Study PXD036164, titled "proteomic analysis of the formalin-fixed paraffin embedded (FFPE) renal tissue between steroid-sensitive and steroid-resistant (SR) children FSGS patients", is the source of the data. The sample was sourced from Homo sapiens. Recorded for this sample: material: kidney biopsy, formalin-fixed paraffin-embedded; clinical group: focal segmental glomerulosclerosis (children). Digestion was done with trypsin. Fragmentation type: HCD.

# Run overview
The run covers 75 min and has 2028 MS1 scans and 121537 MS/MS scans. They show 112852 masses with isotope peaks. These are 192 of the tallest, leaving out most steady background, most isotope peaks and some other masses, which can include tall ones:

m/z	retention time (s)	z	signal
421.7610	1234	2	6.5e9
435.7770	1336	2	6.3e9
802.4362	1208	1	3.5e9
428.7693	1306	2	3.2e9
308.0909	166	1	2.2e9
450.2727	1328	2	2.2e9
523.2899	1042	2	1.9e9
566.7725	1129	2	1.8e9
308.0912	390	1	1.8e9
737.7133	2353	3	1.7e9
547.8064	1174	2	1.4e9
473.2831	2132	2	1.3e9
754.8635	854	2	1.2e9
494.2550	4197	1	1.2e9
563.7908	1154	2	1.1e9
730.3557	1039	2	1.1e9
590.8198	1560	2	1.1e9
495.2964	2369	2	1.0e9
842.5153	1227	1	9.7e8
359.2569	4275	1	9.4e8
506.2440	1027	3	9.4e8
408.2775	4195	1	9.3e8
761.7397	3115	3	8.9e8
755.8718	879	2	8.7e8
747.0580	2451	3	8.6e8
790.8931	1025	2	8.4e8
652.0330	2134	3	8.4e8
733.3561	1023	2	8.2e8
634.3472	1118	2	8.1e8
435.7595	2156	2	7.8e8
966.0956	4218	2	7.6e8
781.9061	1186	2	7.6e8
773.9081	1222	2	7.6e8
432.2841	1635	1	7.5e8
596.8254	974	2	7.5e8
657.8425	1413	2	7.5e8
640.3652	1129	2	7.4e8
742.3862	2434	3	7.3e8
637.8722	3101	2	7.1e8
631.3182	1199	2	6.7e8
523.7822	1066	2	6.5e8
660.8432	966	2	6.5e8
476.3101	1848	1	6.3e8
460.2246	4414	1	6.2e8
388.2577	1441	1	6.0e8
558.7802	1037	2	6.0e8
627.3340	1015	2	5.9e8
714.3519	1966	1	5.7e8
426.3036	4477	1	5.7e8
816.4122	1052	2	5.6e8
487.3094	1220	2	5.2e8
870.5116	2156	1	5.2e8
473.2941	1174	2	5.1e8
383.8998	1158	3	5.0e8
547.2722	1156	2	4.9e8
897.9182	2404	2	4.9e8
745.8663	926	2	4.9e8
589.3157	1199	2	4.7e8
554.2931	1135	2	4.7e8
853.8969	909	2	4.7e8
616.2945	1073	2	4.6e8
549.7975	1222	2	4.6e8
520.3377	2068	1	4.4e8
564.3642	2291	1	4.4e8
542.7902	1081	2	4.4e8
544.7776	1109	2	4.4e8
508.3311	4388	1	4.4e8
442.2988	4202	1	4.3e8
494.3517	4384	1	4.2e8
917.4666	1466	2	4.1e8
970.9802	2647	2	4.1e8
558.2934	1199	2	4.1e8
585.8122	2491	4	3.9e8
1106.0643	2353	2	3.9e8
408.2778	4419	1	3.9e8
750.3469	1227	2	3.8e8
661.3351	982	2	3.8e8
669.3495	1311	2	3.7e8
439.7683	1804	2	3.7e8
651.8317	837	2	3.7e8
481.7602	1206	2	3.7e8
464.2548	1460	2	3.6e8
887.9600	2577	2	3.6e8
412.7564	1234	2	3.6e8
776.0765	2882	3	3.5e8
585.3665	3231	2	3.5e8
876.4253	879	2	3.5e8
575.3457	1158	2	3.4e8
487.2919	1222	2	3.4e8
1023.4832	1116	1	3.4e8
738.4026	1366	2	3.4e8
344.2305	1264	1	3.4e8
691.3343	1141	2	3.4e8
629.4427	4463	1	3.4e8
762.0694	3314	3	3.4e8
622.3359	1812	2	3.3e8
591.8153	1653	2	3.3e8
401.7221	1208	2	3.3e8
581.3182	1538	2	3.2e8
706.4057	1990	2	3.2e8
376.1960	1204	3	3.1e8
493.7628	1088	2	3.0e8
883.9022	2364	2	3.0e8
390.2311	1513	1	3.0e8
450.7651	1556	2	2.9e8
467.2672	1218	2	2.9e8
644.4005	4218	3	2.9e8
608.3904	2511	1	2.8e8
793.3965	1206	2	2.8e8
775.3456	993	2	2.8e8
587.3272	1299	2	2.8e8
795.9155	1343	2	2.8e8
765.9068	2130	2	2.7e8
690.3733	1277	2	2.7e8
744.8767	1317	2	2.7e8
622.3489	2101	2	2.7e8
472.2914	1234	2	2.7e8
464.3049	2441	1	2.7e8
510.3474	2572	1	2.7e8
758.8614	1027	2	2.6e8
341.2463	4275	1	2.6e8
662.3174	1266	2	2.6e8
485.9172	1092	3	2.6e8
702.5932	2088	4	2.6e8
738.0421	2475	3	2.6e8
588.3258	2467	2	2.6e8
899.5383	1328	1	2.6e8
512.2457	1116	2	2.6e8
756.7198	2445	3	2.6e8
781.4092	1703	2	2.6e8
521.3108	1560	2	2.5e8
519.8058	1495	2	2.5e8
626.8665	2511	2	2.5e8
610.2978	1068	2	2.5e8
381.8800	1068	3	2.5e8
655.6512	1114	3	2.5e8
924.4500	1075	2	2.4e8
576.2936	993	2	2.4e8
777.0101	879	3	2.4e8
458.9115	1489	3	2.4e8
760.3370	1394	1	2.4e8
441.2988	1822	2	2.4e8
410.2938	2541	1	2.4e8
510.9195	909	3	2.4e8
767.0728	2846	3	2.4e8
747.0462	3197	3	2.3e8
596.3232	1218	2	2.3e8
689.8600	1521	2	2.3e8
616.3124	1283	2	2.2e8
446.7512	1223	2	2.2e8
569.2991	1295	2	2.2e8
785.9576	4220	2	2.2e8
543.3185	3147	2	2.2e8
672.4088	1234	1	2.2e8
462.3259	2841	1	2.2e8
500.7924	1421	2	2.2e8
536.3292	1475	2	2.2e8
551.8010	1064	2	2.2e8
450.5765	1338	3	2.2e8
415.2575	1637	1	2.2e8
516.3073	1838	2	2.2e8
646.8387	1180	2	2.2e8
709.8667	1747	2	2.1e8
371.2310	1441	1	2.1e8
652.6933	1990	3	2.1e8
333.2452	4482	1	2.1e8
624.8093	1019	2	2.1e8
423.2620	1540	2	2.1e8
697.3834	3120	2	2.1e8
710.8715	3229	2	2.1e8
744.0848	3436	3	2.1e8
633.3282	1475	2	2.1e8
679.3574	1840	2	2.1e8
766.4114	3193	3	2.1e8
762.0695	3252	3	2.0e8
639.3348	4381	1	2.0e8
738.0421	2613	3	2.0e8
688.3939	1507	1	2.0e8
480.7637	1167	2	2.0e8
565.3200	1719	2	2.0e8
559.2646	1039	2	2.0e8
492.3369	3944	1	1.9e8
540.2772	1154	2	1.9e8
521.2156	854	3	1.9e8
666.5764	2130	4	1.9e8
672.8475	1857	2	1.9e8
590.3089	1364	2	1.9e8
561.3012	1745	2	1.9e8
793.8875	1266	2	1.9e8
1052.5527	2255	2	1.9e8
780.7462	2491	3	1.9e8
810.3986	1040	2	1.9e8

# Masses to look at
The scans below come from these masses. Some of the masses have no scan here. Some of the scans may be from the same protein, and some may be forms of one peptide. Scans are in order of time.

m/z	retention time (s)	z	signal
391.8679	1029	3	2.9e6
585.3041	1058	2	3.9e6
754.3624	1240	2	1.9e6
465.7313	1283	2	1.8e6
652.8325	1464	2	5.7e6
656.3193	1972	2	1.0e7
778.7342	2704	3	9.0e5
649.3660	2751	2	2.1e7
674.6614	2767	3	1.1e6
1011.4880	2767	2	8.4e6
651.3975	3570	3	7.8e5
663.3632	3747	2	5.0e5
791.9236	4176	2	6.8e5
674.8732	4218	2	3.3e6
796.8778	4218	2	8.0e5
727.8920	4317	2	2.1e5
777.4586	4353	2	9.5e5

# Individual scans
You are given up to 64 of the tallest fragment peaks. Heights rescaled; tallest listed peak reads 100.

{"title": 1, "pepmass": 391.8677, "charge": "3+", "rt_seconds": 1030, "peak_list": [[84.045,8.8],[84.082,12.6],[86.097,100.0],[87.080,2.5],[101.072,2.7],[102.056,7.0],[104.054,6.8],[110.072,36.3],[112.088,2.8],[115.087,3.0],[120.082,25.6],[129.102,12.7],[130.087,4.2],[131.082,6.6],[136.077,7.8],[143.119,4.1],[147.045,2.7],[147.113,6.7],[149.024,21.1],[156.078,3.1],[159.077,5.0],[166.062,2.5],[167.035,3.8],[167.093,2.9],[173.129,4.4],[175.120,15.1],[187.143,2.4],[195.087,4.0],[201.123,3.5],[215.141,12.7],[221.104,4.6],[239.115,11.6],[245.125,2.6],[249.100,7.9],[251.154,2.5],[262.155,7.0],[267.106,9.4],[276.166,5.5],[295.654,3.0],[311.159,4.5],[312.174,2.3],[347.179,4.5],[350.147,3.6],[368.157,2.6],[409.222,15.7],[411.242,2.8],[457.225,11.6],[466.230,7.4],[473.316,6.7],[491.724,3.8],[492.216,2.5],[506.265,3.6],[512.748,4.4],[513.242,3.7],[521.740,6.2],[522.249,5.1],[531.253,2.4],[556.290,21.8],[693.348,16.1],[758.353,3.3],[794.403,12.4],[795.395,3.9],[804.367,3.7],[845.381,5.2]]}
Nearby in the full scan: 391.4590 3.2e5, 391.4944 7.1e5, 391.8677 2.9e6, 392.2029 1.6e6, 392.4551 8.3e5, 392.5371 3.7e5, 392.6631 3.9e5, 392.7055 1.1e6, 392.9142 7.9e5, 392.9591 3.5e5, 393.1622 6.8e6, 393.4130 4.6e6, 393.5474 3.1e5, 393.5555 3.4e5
Annotation: 175.120 -> y(1), 262.155 -> y(2), 409.222 -> y(3), 556.290 -> y(4), 693.348 -> y(5), 347.179 -> y(5)^2, 794.403 -> y(6), 466.230 -> y(7)^2, 311.159 -> y(7)^3, 245.125 -> y(2)-17, 457.225 -> y(7)-18^2, 521.740 -> y(8)-18^2, 522.249 -> y(8)-17^2, 215.141 -> a(2), 221.104 -> HT-18 internal, 239.115 -> HT internal, 350.147 -> EHT-18 internal, 368.157 -> EHT internal, 84.045 -> imm. E-18, 86.097 -> imm. L/I, 102.056 -> imm. E, 110.072 -> imm. H, 112.088 -> imm. R-17, 120.082 -> imm. F
Assignment: LEHTHFFSR, probability 99%

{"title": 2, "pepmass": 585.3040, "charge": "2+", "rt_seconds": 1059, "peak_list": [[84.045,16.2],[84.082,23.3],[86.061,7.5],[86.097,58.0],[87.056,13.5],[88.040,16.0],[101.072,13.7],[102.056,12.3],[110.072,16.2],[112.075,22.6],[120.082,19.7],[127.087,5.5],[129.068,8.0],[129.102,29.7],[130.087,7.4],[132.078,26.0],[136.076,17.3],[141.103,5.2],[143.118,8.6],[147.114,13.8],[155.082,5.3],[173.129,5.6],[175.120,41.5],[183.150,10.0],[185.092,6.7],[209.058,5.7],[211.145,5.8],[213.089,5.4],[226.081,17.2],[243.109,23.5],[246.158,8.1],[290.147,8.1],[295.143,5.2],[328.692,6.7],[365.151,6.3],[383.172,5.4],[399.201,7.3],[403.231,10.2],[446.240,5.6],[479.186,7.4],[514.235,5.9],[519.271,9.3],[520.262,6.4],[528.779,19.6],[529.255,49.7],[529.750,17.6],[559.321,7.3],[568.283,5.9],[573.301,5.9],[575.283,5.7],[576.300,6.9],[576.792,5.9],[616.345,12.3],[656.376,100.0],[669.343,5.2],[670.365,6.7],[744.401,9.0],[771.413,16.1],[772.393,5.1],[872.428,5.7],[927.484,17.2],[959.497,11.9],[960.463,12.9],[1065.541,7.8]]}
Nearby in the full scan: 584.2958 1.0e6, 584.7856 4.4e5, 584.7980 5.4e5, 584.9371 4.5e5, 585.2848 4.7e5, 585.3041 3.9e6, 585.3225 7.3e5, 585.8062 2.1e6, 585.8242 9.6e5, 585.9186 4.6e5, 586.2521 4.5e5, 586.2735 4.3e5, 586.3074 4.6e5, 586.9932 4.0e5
Annotation: 175.120 -> y(1), 290.147 -> y(2), 403.231 -> y(3), 559.321 -> y(5), 656.376 -> y(6), 328.692 -> y(6)^2, 771.413 -> y(7), 927.484 -> y(8), 243.109 -> b(2), 399.201 -> b(3), 514.235 -> b(4), 519.271 -> y(9)-18^2, 226.081 -> b(2)-17, 87.056 -> a(1), 576.300 -> p-18^2, 576.792 -> p-17^2, 84.045 -> imm. Q-17, 86.097 -> imm. L/I, 88.040 -> imm. D, 101.072 -> imm. Q
Assignment: NQK(fo)DPGVLDR, probability 90%

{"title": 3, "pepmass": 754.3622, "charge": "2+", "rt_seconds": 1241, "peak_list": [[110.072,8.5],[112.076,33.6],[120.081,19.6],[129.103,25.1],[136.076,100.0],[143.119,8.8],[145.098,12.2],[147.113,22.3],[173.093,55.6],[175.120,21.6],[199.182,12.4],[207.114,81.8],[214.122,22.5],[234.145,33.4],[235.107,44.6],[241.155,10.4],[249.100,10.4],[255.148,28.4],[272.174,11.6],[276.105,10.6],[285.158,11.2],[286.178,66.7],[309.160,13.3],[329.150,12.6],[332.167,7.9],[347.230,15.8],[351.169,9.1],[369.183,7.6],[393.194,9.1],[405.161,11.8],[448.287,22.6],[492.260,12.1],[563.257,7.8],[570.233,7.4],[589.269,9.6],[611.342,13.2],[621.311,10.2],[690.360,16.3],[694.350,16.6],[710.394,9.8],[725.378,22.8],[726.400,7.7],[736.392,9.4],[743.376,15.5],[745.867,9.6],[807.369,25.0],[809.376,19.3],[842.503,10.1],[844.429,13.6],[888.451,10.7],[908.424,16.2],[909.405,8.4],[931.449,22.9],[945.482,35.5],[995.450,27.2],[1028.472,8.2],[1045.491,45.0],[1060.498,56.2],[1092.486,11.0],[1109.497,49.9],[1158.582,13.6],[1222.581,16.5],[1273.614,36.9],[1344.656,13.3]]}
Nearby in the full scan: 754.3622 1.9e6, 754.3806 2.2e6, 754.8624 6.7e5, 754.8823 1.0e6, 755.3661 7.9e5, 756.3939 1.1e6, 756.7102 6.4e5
Annotation: 147.113 -> y(1), 234.145 -> y(2), 347.230 -> y(3), 611.342 -> y(5), 725.378 -> y(6), 888.451 -> y(7), 945.482 -> y(8), 1060.498 -> y(9), 1273.614 -> y(11), 1344.656 -> y(12), 235.107 -> b(2), 563.257 -> b(5), 129.103 -> y(1)-18, 207.114 -> a(2), 285.158 -> AGK(fo) internal, 136.076 -> imm. Y
Assignment: YAGK(fo)DGYNYTLSK, probability 90%

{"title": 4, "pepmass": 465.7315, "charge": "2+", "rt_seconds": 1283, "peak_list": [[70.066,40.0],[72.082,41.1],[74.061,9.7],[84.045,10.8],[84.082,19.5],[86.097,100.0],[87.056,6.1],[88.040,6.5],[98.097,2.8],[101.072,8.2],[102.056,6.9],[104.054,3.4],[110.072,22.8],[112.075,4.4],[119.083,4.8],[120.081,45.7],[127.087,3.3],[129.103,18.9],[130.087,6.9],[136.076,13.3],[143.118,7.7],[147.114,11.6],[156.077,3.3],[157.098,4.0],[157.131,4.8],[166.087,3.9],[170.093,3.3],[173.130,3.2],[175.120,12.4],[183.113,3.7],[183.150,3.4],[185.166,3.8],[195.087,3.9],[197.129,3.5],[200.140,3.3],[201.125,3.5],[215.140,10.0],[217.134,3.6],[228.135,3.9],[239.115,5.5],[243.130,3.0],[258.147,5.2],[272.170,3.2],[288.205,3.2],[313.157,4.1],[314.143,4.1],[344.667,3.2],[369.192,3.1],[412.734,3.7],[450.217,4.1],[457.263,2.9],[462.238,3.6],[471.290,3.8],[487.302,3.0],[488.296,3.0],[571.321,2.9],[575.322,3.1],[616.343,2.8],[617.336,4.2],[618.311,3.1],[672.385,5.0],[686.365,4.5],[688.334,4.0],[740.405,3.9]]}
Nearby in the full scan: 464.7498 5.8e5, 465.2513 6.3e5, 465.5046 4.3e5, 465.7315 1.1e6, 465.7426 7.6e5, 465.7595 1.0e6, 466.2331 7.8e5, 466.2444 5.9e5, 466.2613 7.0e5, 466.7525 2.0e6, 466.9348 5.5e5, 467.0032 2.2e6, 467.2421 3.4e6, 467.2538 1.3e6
Annotation: none made
Assignment: no confident match

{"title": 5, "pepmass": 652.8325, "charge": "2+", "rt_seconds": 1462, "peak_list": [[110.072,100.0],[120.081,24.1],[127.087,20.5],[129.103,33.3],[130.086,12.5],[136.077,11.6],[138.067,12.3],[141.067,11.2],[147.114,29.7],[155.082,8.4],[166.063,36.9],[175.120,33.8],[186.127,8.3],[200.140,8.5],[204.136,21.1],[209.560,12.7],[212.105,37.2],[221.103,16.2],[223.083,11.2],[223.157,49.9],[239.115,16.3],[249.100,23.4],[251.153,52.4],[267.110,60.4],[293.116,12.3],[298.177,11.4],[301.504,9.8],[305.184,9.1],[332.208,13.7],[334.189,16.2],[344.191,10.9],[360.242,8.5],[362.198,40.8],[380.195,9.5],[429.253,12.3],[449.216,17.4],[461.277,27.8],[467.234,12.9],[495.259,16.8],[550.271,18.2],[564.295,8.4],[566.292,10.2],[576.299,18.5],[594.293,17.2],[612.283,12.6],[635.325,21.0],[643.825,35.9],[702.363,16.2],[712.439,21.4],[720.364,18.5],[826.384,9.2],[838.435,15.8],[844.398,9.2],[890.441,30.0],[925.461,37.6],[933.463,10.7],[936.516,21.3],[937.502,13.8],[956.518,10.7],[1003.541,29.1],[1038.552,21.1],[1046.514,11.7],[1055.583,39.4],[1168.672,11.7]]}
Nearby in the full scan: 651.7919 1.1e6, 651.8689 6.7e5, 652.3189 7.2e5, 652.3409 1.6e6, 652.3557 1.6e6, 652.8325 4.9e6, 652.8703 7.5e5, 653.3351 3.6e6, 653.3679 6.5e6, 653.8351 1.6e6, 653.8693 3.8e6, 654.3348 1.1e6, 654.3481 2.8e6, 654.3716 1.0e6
Annotation: 147.114 -> y(1), 204.136 -> y(2), 305.184 -> y(3), 461.277 -> y(5), 576.299 -> y(6), 838.435 -> y(8), 925.461 -> y(9), 1038.552 -> y(10), 166.063 -> b(1), 267.110 -> b(2), 380.195 -> b(3), 467.234 -> b(4), 844.398 -> b(7), 129.103 -> y(1)-18, 130.086 -> y(1)-17, 186.127 -> y(2)-18, 344.191 -> y(4)-18, 249.100 -> b(2)-18, 449.216 -> b(4)-18, 612.283 -> b(5)-18, 826.384 -> b(7)-18, 138.067 -> a(1), 239.115 -> a(2), 643.825 -> p-18^2, 110.072 -> imm. H, 136.077 -> imm. Y
Assignment: (fo)-HTLSYVDVGTGK, probability 85%

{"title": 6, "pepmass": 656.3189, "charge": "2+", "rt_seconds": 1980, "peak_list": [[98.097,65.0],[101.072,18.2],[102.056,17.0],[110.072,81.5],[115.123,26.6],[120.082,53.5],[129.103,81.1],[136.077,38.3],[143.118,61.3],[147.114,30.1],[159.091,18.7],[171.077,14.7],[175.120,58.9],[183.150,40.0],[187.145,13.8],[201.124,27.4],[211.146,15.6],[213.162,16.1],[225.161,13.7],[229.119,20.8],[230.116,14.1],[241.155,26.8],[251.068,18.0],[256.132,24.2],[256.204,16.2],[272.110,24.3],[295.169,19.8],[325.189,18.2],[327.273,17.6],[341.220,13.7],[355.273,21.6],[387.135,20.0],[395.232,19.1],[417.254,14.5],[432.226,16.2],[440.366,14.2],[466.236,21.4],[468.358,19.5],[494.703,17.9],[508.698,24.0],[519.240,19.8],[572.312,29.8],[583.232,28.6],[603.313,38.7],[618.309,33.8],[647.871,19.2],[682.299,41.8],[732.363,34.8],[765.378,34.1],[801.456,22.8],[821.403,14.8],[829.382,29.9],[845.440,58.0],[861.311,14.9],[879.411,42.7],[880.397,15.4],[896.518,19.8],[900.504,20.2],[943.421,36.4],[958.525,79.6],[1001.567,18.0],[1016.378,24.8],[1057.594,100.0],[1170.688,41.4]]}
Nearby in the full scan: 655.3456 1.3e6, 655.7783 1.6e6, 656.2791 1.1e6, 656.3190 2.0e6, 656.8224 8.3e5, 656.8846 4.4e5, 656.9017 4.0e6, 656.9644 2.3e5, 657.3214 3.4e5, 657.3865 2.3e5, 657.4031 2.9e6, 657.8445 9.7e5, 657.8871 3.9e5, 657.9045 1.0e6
Annotation: 175.120 -> y(1), 583.232 -> y(4), 682.299 -> y(5), 829.382 -> y(6), 943.421 -> y(7), 256.132 -> b(3), 519.240 -> y(4)-64, 618.309 -> y(5)-64, 765.378 -> y(6)-64, 466.236 -> b(5)-17, 120.082 -> imm. F
Assignment: TGPLNFVTC(cam)M(ox)R, probability 99%

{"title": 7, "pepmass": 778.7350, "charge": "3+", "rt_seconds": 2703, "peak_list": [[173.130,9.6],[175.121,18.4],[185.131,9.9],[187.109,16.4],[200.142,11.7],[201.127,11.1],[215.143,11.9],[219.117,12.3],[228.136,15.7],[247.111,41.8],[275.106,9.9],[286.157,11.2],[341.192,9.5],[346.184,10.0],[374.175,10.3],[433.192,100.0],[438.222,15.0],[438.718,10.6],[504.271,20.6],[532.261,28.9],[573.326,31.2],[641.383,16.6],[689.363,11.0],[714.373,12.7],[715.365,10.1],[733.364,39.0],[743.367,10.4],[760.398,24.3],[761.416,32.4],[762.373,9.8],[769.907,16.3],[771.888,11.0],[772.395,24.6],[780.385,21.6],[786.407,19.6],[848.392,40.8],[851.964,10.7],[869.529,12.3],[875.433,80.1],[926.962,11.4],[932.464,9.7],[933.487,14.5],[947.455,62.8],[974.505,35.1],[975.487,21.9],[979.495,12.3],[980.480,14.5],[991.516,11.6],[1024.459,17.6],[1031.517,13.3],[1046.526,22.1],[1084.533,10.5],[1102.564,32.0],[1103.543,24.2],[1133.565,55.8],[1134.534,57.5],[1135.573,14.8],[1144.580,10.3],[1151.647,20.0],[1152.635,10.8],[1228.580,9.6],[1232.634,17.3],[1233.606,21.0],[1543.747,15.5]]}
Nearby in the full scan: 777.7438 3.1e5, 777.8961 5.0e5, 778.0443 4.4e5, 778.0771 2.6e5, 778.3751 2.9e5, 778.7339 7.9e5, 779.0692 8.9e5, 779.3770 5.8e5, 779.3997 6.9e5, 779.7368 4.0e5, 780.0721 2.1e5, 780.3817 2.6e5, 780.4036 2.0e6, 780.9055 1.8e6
Annotation: 573.326 -> y(5), 733.364 -> y(6), 848.392 -> y(7), 947.455 -> y(8), 1046.526 -> y(9), 1133.565 -> y(10), 1232.634 -> y(11), 689.363 -> b(6), 760.398 -> b(7), 875.433 -> b(8), 438.222 -> b(8)^2, 974.505 -> b(9), 1102.564 -> b(10)
Assignment: GLK(me)DNFADVQVSVVDC(cam)PDLTK, probability 55%; else GLKD(me)NFADVQVSVVDC(cam)PDLTK, probability 10%

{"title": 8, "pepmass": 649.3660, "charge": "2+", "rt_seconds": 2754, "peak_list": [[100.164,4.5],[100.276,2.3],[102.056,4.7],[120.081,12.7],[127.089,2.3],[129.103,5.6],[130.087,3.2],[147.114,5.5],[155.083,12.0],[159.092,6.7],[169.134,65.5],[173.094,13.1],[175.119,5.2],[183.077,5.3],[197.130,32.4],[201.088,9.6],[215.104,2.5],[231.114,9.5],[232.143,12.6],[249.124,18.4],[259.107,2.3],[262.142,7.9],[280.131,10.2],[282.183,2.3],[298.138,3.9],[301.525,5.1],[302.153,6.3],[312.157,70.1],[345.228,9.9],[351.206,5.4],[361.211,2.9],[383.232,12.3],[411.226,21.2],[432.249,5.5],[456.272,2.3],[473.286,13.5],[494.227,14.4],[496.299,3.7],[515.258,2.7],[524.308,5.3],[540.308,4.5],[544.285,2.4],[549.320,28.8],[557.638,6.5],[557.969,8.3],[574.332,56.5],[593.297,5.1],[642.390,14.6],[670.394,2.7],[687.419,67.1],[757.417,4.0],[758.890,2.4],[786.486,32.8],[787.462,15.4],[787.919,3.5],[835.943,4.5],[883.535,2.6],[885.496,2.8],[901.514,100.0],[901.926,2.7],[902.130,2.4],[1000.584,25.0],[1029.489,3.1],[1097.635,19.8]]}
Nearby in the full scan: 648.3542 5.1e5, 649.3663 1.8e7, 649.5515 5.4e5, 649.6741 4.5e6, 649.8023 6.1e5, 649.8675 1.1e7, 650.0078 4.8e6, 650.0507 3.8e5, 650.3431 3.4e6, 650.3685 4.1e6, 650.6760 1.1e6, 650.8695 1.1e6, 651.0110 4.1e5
Annotation: 175.119 -> y(1), 232.143 -> y(2), 345.228 -> y(3), 473.286 -> y(4), 574.332 -> y(5), 687.419 -> y(6), 786.486 -> y(7), 901.514 -> y(8), 1000.584 -> y(9), 1097.635 -> y(10), 549.320 -> y(10)^2, 201.088 -> b(2), 298.138 -> b(3), 670.394 -> y(6)-17, 183.077 -> b(2)-18, 280.131 -> b(3)-18, 494.227 -> b(5)-18, 593.297 -> b(6)-18, 102.056 -> a(1), 173.094 -> a(2), 169.134 -> PV-28 internal, 197.130 -> PV internal, 215.104 -> VD internal, 312.157 -> PVD internal, 411.226 -> PVDV internal, 524.308 -> PVDVL internal
Assignment: EAPVDVLTQIGR, probability 99%
Probable co-eluting peptide: EFPGFLENQKDPLAVDK, charge 3, m/z 649.67; its peaks: 147.114 -> y(1), 262.142 -> y(2), 361.211 -> y(3), 432.249 -> y(4), 642.390 -> y(6), 757.417 -> y(7)

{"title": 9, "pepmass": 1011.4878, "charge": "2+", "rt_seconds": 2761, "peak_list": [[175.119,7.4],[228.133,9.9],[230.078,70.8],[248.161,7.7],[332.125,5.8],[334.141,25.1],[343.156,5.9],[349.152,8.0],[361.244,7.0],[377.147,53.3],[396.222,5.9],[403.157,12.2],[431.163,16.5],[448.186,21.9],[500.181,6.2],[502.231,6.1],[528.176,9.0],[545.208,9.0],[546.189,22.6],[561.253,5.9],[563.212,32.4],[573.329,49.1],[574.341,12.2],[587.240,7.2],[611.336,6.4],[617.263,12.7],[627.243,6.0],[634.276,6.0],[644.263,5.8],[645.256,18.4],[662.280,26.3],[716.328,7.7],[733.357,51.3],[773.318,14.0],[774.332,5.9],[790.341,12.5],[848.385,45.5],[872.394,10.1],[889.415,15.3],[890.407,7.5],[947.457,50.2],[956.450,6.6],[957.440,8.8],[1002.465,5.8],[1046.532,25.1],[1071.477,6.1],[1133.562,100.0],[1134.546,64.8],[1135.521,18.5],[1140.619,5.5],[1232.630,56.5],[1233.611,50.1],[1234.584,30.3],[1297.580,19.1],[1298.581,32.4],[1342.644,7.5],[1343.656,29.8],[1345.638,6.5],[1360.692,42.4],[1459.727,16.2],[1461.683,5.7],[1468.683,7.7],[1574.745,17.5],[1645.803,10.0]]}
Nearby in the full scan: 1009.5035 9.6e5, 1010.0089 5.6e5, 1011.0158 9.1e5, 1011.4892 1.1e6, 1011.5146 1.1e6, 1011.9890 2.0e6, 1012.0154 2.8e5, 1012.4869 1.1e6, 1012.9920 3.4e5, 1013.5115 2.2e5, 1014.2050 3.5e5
Annotation: 248.161 -> y(2), 361.244 -> y(3), 573.329 -> y(5), 733.357 -> y(6), 848.385 -> y(7), 947.457 -> y(8), 1046.532 -> y(9), 1133.562 -> y(10), 1232.630 -> y(11), 1360.692 -> y(12), 1459.727 -> y(13), 1574.745 -> y(14), 1645.803 -> y(15), 230.078 -> b(2), 377.147 -> b(3), 448.186 -> b(4), 563.212 -> b(5), 662.280 -> b(6), 790.341 -> b(7), 889.415 -> b(8), 716.328 -> y(6)-17, 1342.644 -> y(12)-18, 1343.656 -> y(12)-17, 431.163 -> b(4)-17, 545.208 -> b(5)-18, 546.189 -> b(5)-17, 644.263 -> b(6)-18, 645.256 -> b(6)-17, 773.318 -> b(7)-17, 872.394 -> b(8)-17, 349.152 -> a(3), 1002.465 -> p-18^2, 228.133 -> VQ internal, 334.141 -> FAD internal
Assignment: DNFADVQVSVVDC(cam)PDLTK, probability 99%

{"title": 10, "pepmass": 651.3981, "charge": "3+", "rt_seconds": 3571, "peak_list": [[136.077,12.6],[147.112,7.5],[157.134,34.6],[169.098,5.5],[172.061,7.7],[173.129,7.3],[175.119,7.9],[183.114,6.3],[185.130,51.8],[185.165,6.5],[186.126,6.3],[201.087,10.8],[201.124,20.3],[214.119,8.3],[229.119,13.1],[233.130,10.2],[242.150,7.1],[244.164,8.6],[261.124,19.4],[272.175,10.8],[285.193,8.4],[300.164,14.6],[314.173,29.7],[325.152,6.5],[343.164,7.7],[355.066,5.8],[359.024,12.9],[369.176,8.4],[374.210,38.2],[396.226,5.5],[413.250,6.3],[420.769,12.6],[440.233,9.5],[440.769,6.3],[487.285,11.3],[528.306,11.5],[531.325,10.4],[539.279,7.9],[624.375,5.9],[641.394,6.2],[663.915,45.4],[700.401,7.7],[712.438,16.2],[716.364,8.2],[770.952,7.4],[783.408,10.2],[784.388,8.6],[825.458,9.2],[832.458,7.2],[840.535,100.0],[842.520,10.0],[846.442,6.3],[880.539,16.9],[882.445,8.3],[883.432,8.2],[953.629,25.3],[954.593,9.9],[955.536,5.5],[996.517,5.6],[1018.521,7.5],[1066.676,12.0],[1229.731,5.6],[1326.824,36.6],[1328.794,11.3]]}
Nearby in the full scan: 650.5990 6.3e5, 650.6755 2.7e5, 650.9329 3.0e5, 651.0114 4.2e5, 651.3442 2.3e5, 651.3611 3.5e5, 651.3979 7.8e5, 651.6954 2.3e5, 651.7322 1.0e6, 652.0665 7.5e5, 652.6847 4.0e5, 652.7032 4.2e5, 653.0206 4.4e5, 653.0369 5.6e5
Annotation: 147.112 -> y(1), 531.325 -> y(4), 840.535 -> y(7), 420.769 -> y(7)^2, 953.629 -> y(8), 1326.824 -> y(11), 663.915 -> y(11)^2, 185.130 -> b(2), 314.173 -> b(3), 413.250 -> b(4), 157.134 -> a(2), 186.126 -> VN-28 internal, 201.087 -> AE internal, 201.124 -> EV-28 internal, 214.119 -> VN internal, 229.119 -> EV internal, 233.130 -> PY-28 internal, 261.124 -> PY internal, 343.164 -> EVGG internal, 374.210 -> PYL internal, 136.077 -> imm. Y
Assignment: IAEVGGVPYLLPLVNQK(me)K, probability 35%

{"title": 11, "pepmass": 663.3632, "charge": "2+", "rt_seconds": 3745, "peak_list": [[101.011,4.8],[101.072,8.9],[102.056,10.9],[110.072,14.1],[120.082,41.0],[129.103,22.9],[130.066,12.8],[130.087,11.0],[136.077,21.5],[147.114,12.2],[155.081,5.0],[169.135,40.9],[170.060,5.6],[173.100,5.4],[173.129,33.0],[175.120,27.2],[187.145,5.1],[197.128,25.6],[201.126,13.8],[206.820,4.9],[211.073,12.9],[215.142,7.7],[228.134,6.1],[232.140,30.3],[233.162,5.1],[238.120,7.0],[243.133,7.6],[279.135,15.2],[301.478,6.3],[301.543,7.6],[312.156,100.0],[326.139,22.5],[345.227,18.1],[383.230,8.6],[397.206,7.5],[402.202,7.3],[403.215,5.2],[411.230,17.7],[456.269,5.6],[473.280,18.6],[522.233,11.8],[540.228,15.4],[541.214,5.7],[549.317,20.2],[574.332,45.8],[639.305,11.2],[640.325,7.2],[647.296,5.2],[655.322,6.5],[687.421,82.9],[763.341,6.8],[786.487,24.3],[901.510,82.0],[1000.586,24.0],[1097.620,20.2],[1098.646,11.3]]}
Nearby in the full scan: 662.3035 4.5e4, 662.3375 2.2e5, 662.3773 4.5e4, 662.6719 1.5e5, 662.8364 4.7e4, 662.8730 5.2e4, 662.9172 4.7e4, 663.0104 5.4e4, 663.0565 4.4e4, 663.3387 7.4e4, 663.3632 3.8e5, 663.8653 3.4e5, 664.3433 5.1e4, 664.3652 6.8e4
Compared with scan 8, the neutral mass is about 27.99 Da heavier. The peaks in common include scan 8's y(4), y(5), y(6), y(7), y(8), y(9), y(10) and y(10)^2. Moved by the same mass: that scan's b(3) to 326.139.
Annotation: 175.120 -> y(1), 232.140 -> y(2), 345.227 -> y(3), 473.280 -> y(4), 574.332 -> y(5), 687.421 -> y(6), 786.487 -> y(7), 901.510 -> y(8), 1000.586 -> y(9), 1097.620 -> y(10), 549.317 -> y(10)^2, 326.139 -> b(3), 540.228 -> b(5), 639.305 -> b(6), 211.073 -> b(2)-18, 169.135 -> PV-28 internal, 187.145 -> LT-28 internal, 197.128 -> PV internal, 215.142 -> LT internal, 312.156 -> PVD internal, 101.072 -> imm. Q, 102.056 -> imm. E
Assignment: (fo)-EAPVDVLTQIGR, probability 85%

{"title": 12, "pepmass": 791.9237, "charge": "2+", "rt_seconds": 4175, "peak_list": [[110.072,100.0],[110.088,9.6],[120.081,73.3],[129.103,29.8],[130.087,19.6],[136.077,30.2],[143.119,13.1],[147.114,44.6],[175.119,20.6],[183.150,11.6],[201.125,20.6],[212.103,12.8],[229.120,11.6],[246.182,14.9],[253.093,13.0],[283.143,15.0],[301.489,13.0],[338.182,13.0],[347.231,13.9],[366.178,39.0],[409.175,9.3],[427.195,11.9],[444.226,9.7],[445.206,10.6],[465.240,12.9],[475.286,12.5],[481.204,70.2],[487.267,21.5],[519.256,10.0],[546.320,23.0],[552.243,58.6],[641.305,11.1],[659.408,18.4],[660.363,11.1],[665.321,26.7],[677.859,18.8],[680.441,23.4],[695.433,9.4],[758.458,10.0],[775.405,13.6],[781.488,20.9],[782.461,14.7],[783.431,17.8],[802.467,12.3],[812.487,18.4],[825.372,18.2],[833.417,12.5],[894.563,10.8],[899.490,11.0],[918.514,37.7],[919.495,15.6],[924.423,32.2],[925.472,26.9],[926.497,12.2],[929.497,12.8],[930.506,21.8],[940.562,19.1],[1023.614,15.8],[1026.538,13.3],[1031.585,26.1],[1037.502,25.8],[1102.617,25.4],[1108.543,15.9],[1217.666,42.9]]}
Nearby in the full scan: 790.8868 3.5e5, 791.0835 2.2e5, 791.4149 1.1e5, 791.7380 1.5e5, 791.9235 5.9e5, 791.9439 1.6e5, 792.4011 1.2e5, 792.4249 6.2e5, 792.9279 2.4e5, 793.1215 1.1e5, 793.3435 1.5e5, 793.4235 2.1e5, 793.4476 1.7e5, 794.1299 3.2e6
Annotation: 147.114 -> y(1), 246.182 -> y(2), 347.231 -> y(3), 475.286 -> y(4), 546.320 -> y(5), 659.408 -> y(6), 918.514 -> y(8), 1031.585 -> y(9), 1102.617 -> y(10), 1217.666 -> y(11), 677.859 -> y(12)^2, 229.120 -> b(2), 366.178 -> b(3), 481.204 -> b(4), 552.243 -> b(5), 665.321 -> b(6), 825.372 -> b(7), 924.423 -> b(8), 1037.502 -> b(9), 519.256 -> b(9)^2, 1108.543 -> b(10), 129.103 -> y(1)-18, 130.087 -> y(1)-17, 201.125 -> a(2), 338.182 -> a(3), 253.093 -> HD internal, 444.226 -> ALC(cam)V internal, 110.072 -> imm. H
Assignment: (fo)-SLHDALC(cam)VLAQTVK, probability 85%

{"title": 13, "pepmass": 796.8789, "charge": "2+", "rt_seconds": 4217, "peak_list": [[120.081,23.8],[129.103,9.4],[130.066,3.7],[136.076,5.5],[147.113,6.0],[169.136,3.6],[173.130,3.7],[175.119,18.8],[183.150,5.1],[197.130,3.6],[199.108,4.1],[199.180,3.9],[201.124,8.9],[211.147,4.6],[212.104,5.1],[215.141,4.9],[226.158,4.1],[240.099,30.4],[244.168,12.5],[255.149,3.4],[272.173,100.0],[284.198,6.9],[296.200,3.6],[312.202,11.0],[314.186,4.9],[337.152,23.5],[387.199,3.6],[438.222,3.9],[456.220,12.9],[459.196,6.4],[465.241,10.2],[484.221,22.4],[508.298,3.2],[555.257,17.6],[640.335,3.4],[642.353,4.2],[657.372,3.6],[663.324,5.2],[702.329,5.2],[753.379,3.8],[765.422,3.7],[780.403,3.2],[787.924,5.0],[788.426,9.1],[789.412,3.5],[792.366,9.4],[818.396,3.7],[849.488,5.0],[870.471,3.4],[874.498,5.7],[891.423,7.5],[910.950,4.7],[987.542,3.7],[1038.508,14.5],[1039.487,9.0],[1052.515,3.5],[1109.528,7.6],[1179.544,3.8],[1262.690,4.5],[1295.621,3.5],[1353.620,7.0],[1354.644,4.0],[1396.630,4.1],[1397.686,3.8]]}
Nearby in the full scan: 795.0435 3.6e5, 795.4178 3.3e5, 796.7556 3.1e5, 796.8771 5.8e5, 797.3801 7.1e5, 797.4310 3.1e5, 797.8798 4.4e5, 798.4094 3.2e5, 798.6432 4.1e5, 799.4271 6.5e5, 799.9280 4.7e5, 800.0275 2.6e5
Annotation: 175.119 -> y(1), 272.173 -> y(2), 387.199 -> y(3), 792.366 -> y(6), 891.423 -> y(7), 1038.508 -> y(8), 1109.528 -> y(9), 240.099 -> b(3), 337.152 -> b(4), 484.221 -> b(5), 555.257 -> b(6), 702.329 -> b(7), 255.149 -> y(2)-17, 212.104 -> a(3), 120.081 -> imm. F
Assignment: (fo)-GGPPFAFVEFEDPR, probability 90%

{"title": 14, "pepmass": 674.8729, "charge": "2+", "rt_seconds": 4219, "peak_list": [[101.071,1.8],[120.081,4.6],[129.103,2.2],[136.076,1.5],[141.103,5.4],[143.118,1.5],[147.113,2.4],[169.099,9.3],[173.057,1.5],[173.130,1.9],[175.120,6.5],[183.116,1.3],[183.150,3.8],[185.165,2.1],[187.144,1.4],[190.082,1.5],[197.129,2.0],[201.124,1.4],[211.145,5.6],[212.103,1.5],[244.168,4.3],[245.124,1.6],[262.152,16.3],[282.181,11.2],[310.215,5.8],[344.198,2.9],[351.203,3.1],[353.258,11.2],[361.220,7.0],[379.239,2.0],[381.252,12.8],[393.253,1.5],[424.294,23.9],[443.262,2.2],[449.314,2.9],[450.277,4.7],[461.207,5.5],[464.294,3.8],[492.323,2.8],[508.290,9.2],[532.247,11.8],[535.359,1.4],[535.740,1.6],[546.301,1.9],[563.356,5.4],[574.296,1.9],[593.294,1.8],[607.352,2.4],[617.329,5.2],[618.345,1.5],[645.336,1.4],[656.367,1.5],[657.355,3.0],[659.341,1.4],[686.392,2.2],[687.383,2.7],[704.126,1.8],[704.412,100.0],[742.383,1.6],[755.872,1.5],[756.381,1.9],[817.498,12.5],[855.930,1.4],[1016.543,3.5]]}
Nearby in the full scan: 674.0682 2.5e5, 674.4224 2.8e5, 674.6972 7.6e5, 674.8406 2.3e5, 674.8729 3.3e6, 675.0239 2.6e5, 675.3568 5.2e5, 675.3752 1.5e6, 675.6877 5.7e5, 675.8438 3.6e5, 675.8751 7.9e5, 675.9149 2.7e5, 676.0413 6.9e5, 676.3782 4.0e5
Annotation: 175.120 -> y(1), 262.152 -> y(2), 361.220 -> y(3), 508.290 -> y(4), 607.352 -> y(5), 704.412 -> y(6), 817.498 -> y(7), 169.099 -> b(2), 282.181 -> b(3), 381.252 -> b(4), 532.247 -> b(5), 645.336 -> b(6), 742.383 -> b(7), 245.124 -> y(2)-17, 344.198 -> y(3)-17, 686.392 -> y(6)-18, 687.383 -> y(6)-17, 141.103 -> a(2), 353.258 -> a(4), 183.150 -> PL-28 internal, 197.129 -> PV internal, 211.145 -> PL internal, 310.215 -> PLV internal, 461.207 -> PLVC(triox) internal, 574.296 -> PLVC(triox)L internal, 120.081 -> imm. F
Assignment: APLVC(triox)LPVFVSR, probability 90%

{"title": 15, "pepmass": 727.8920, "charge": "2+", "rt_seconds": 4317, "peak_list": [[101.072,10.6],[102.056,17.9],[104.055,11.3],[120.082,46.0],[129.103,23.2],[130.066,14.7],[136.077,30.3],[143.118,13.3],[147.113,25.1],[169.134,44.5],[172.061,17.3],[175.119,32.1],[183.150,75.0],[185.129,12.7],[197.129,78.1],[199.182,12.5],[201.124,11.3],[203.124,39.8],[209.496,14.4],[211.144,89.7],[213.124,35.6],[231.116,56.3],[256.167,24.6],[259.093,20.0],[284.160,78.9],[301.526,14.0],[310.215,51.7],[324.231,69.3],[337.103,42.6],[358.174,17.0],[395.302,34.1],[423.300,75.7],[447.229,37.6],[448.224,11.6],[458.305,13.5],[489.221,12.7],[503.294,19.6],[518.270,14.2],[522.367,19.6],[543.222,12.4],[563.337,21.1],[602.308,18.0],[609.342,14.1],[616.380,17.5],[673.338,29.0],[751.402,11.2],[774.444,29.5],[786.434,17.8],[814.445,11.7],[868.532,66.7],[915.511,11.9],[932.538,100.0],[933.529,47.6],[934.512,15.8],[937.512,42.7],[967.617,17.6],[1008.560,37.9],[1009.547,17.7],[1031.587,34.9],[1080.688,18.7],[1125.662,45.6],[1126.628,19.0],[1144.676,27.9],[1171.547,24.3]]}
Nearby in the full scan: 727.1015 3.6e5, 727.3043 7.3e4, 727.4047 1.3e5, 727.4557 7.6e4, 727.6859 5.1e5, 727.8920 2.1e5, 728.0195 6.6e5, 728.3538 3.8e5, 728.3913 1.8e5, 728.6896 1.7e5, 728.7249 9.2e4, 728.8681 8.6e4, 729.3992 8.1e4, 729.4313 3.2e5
Annotation: 175.119 -> y(1), 503.294 -> y(4), 616.380 -> y(5), 774.444 -> y(7), 937.512 -> y(8), 1008.560 -> y(9), 213.124 -> b(2), 284.160 -> b(3), 447.229 -> b(4), 518.270 -> b(5), 185.129 -> a(2), 256.167 -> a(3), 101.072 -> imm. Q, 136.077 -> imm. Y
Assignment: (fo)-IAAYAYSALSQIR, probability 85%

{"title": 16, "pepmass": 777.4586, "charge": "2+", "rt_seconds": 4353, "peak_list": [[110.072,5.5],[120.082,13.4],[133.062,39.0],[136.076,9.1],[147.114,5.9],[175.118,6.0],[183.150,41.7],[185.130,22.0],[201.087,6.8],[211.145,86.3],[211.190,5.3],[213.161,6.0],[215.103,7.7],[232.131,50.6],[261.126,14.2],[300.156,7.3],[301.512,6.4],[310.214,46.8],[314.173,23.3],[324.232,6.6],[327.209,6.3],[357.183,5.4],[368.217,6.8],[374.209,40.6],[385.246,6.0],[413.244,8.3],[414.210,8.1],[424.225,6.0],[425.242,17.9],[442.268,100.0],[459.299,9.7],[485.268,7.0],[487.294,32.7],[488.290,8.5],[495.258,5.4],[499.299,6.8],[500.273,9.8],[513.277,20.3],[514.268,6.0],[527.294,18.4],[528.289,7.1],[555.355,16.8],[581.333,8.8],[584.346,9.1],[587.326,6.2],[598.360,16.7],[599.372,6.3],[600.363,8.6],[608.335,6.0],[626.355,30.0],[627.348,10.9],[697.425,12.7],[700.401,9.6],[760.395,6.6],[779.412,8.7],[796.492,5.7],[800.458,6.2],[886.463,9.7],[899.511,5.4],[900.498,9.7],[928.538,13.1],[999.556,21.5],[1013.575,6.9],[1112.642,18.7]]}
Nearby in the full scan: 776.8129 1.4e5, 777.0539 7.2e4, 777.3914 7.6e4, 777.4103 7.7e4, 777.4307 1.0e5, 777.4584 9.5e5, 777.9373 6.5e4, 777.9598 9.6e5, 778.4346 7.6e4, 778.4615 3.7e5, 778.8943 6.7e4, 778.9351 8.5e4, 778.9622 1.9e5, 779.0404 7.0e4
Annotation: 133.062 -> y(1), 232.131 -> y(2), 442.268 -> y(4), 555.355 -> y(5), 185.130 -> b(2), 314.173 -> b(3), 413.244 -> b(4), 626.355 -> b(7), 999.556 -> b(10), 1112.642 -> b(11), 215.103 -> y(2)-17, 425.242 -> y(4)-17, 385.246 -> a(4), 598.360 -> a(7), 300.156 -> AEV internal, 310.214 -> PLV internal, 324.232 -> LLP internal, 374.209 -> PYL internal, 487.294 -> PYLL internal, 584.346 -> PYLLP internal, 136.076 -> imm. Y
Assignment: IAEVGGVPYLLPLVN, probability 99%

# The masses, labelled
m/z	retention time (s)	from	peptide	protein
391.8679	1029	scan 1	LEHTHFFSR	C11orf54
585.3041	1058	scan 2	NQK(fo)DPGVLDR	S100A11
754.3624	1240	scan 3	YAGK(fo)DGYNYTLSK	S100A11
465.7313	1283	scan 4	unlabelled	-
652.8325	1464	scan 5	(fo)-HTLSYVDVGTGK	SDHA
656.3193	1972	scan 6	TGPLNFVTC(cam)M(ox)R	C11orf54
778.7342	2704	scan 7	GLK(me)DNFADVQVSVVDC(cam)PDLTK (uncertain)	C11orf54, if the peptide is right
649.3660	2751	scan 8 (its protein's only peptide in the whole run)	EAPVDVLTQIGR	TMEM109 (rests on one peptide)
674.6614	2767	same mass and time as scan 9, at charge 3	DNFADVQVSVVDC(cam)PDLTK	C11orf54
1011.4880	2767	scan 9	DNFADVQVSVVDC(cam)PDLTK	C11orf54
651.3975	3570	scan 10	IAEVGGVPYLLPLVNQK(me)K (only a guess)	C11orf54, if the peptide is right
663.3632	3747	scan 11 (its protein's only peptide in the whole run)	(fo)-EAPVDVLTQIGR	TMEM109 (rests on one peptide)
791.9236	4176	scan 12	(fo)-SLHDALC(cam)VLAQTVK	CCT2
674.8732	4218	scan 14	APLVC(triox)LPVFVSR	C11orf54
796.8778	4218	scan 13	(fo)-GGPPFAFVEFEDPR	SRSF1
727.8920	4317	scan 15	(fo)-IAAYAYSALSQIR	LAMTOR1
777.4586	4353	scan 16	IAEVGGVPYLLPLVN	C11orf54

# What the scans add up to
- Scans 1, 6, 9, 14 and 16: 5 peptides of Ester hydrolase C11orf54 (C11orf54, Q9H0W9). These scans cover residues 26-43, 59-73, 179-189, 245-256 and 264-272 of its 315 residues. Scans 7 and 10 may belong here too.
- Scans 2 and 3: 2 peptides of Protein S100-A11 (S100A11, P31949). These scans cover residues 24-36 and 53-62 of its 105 residues.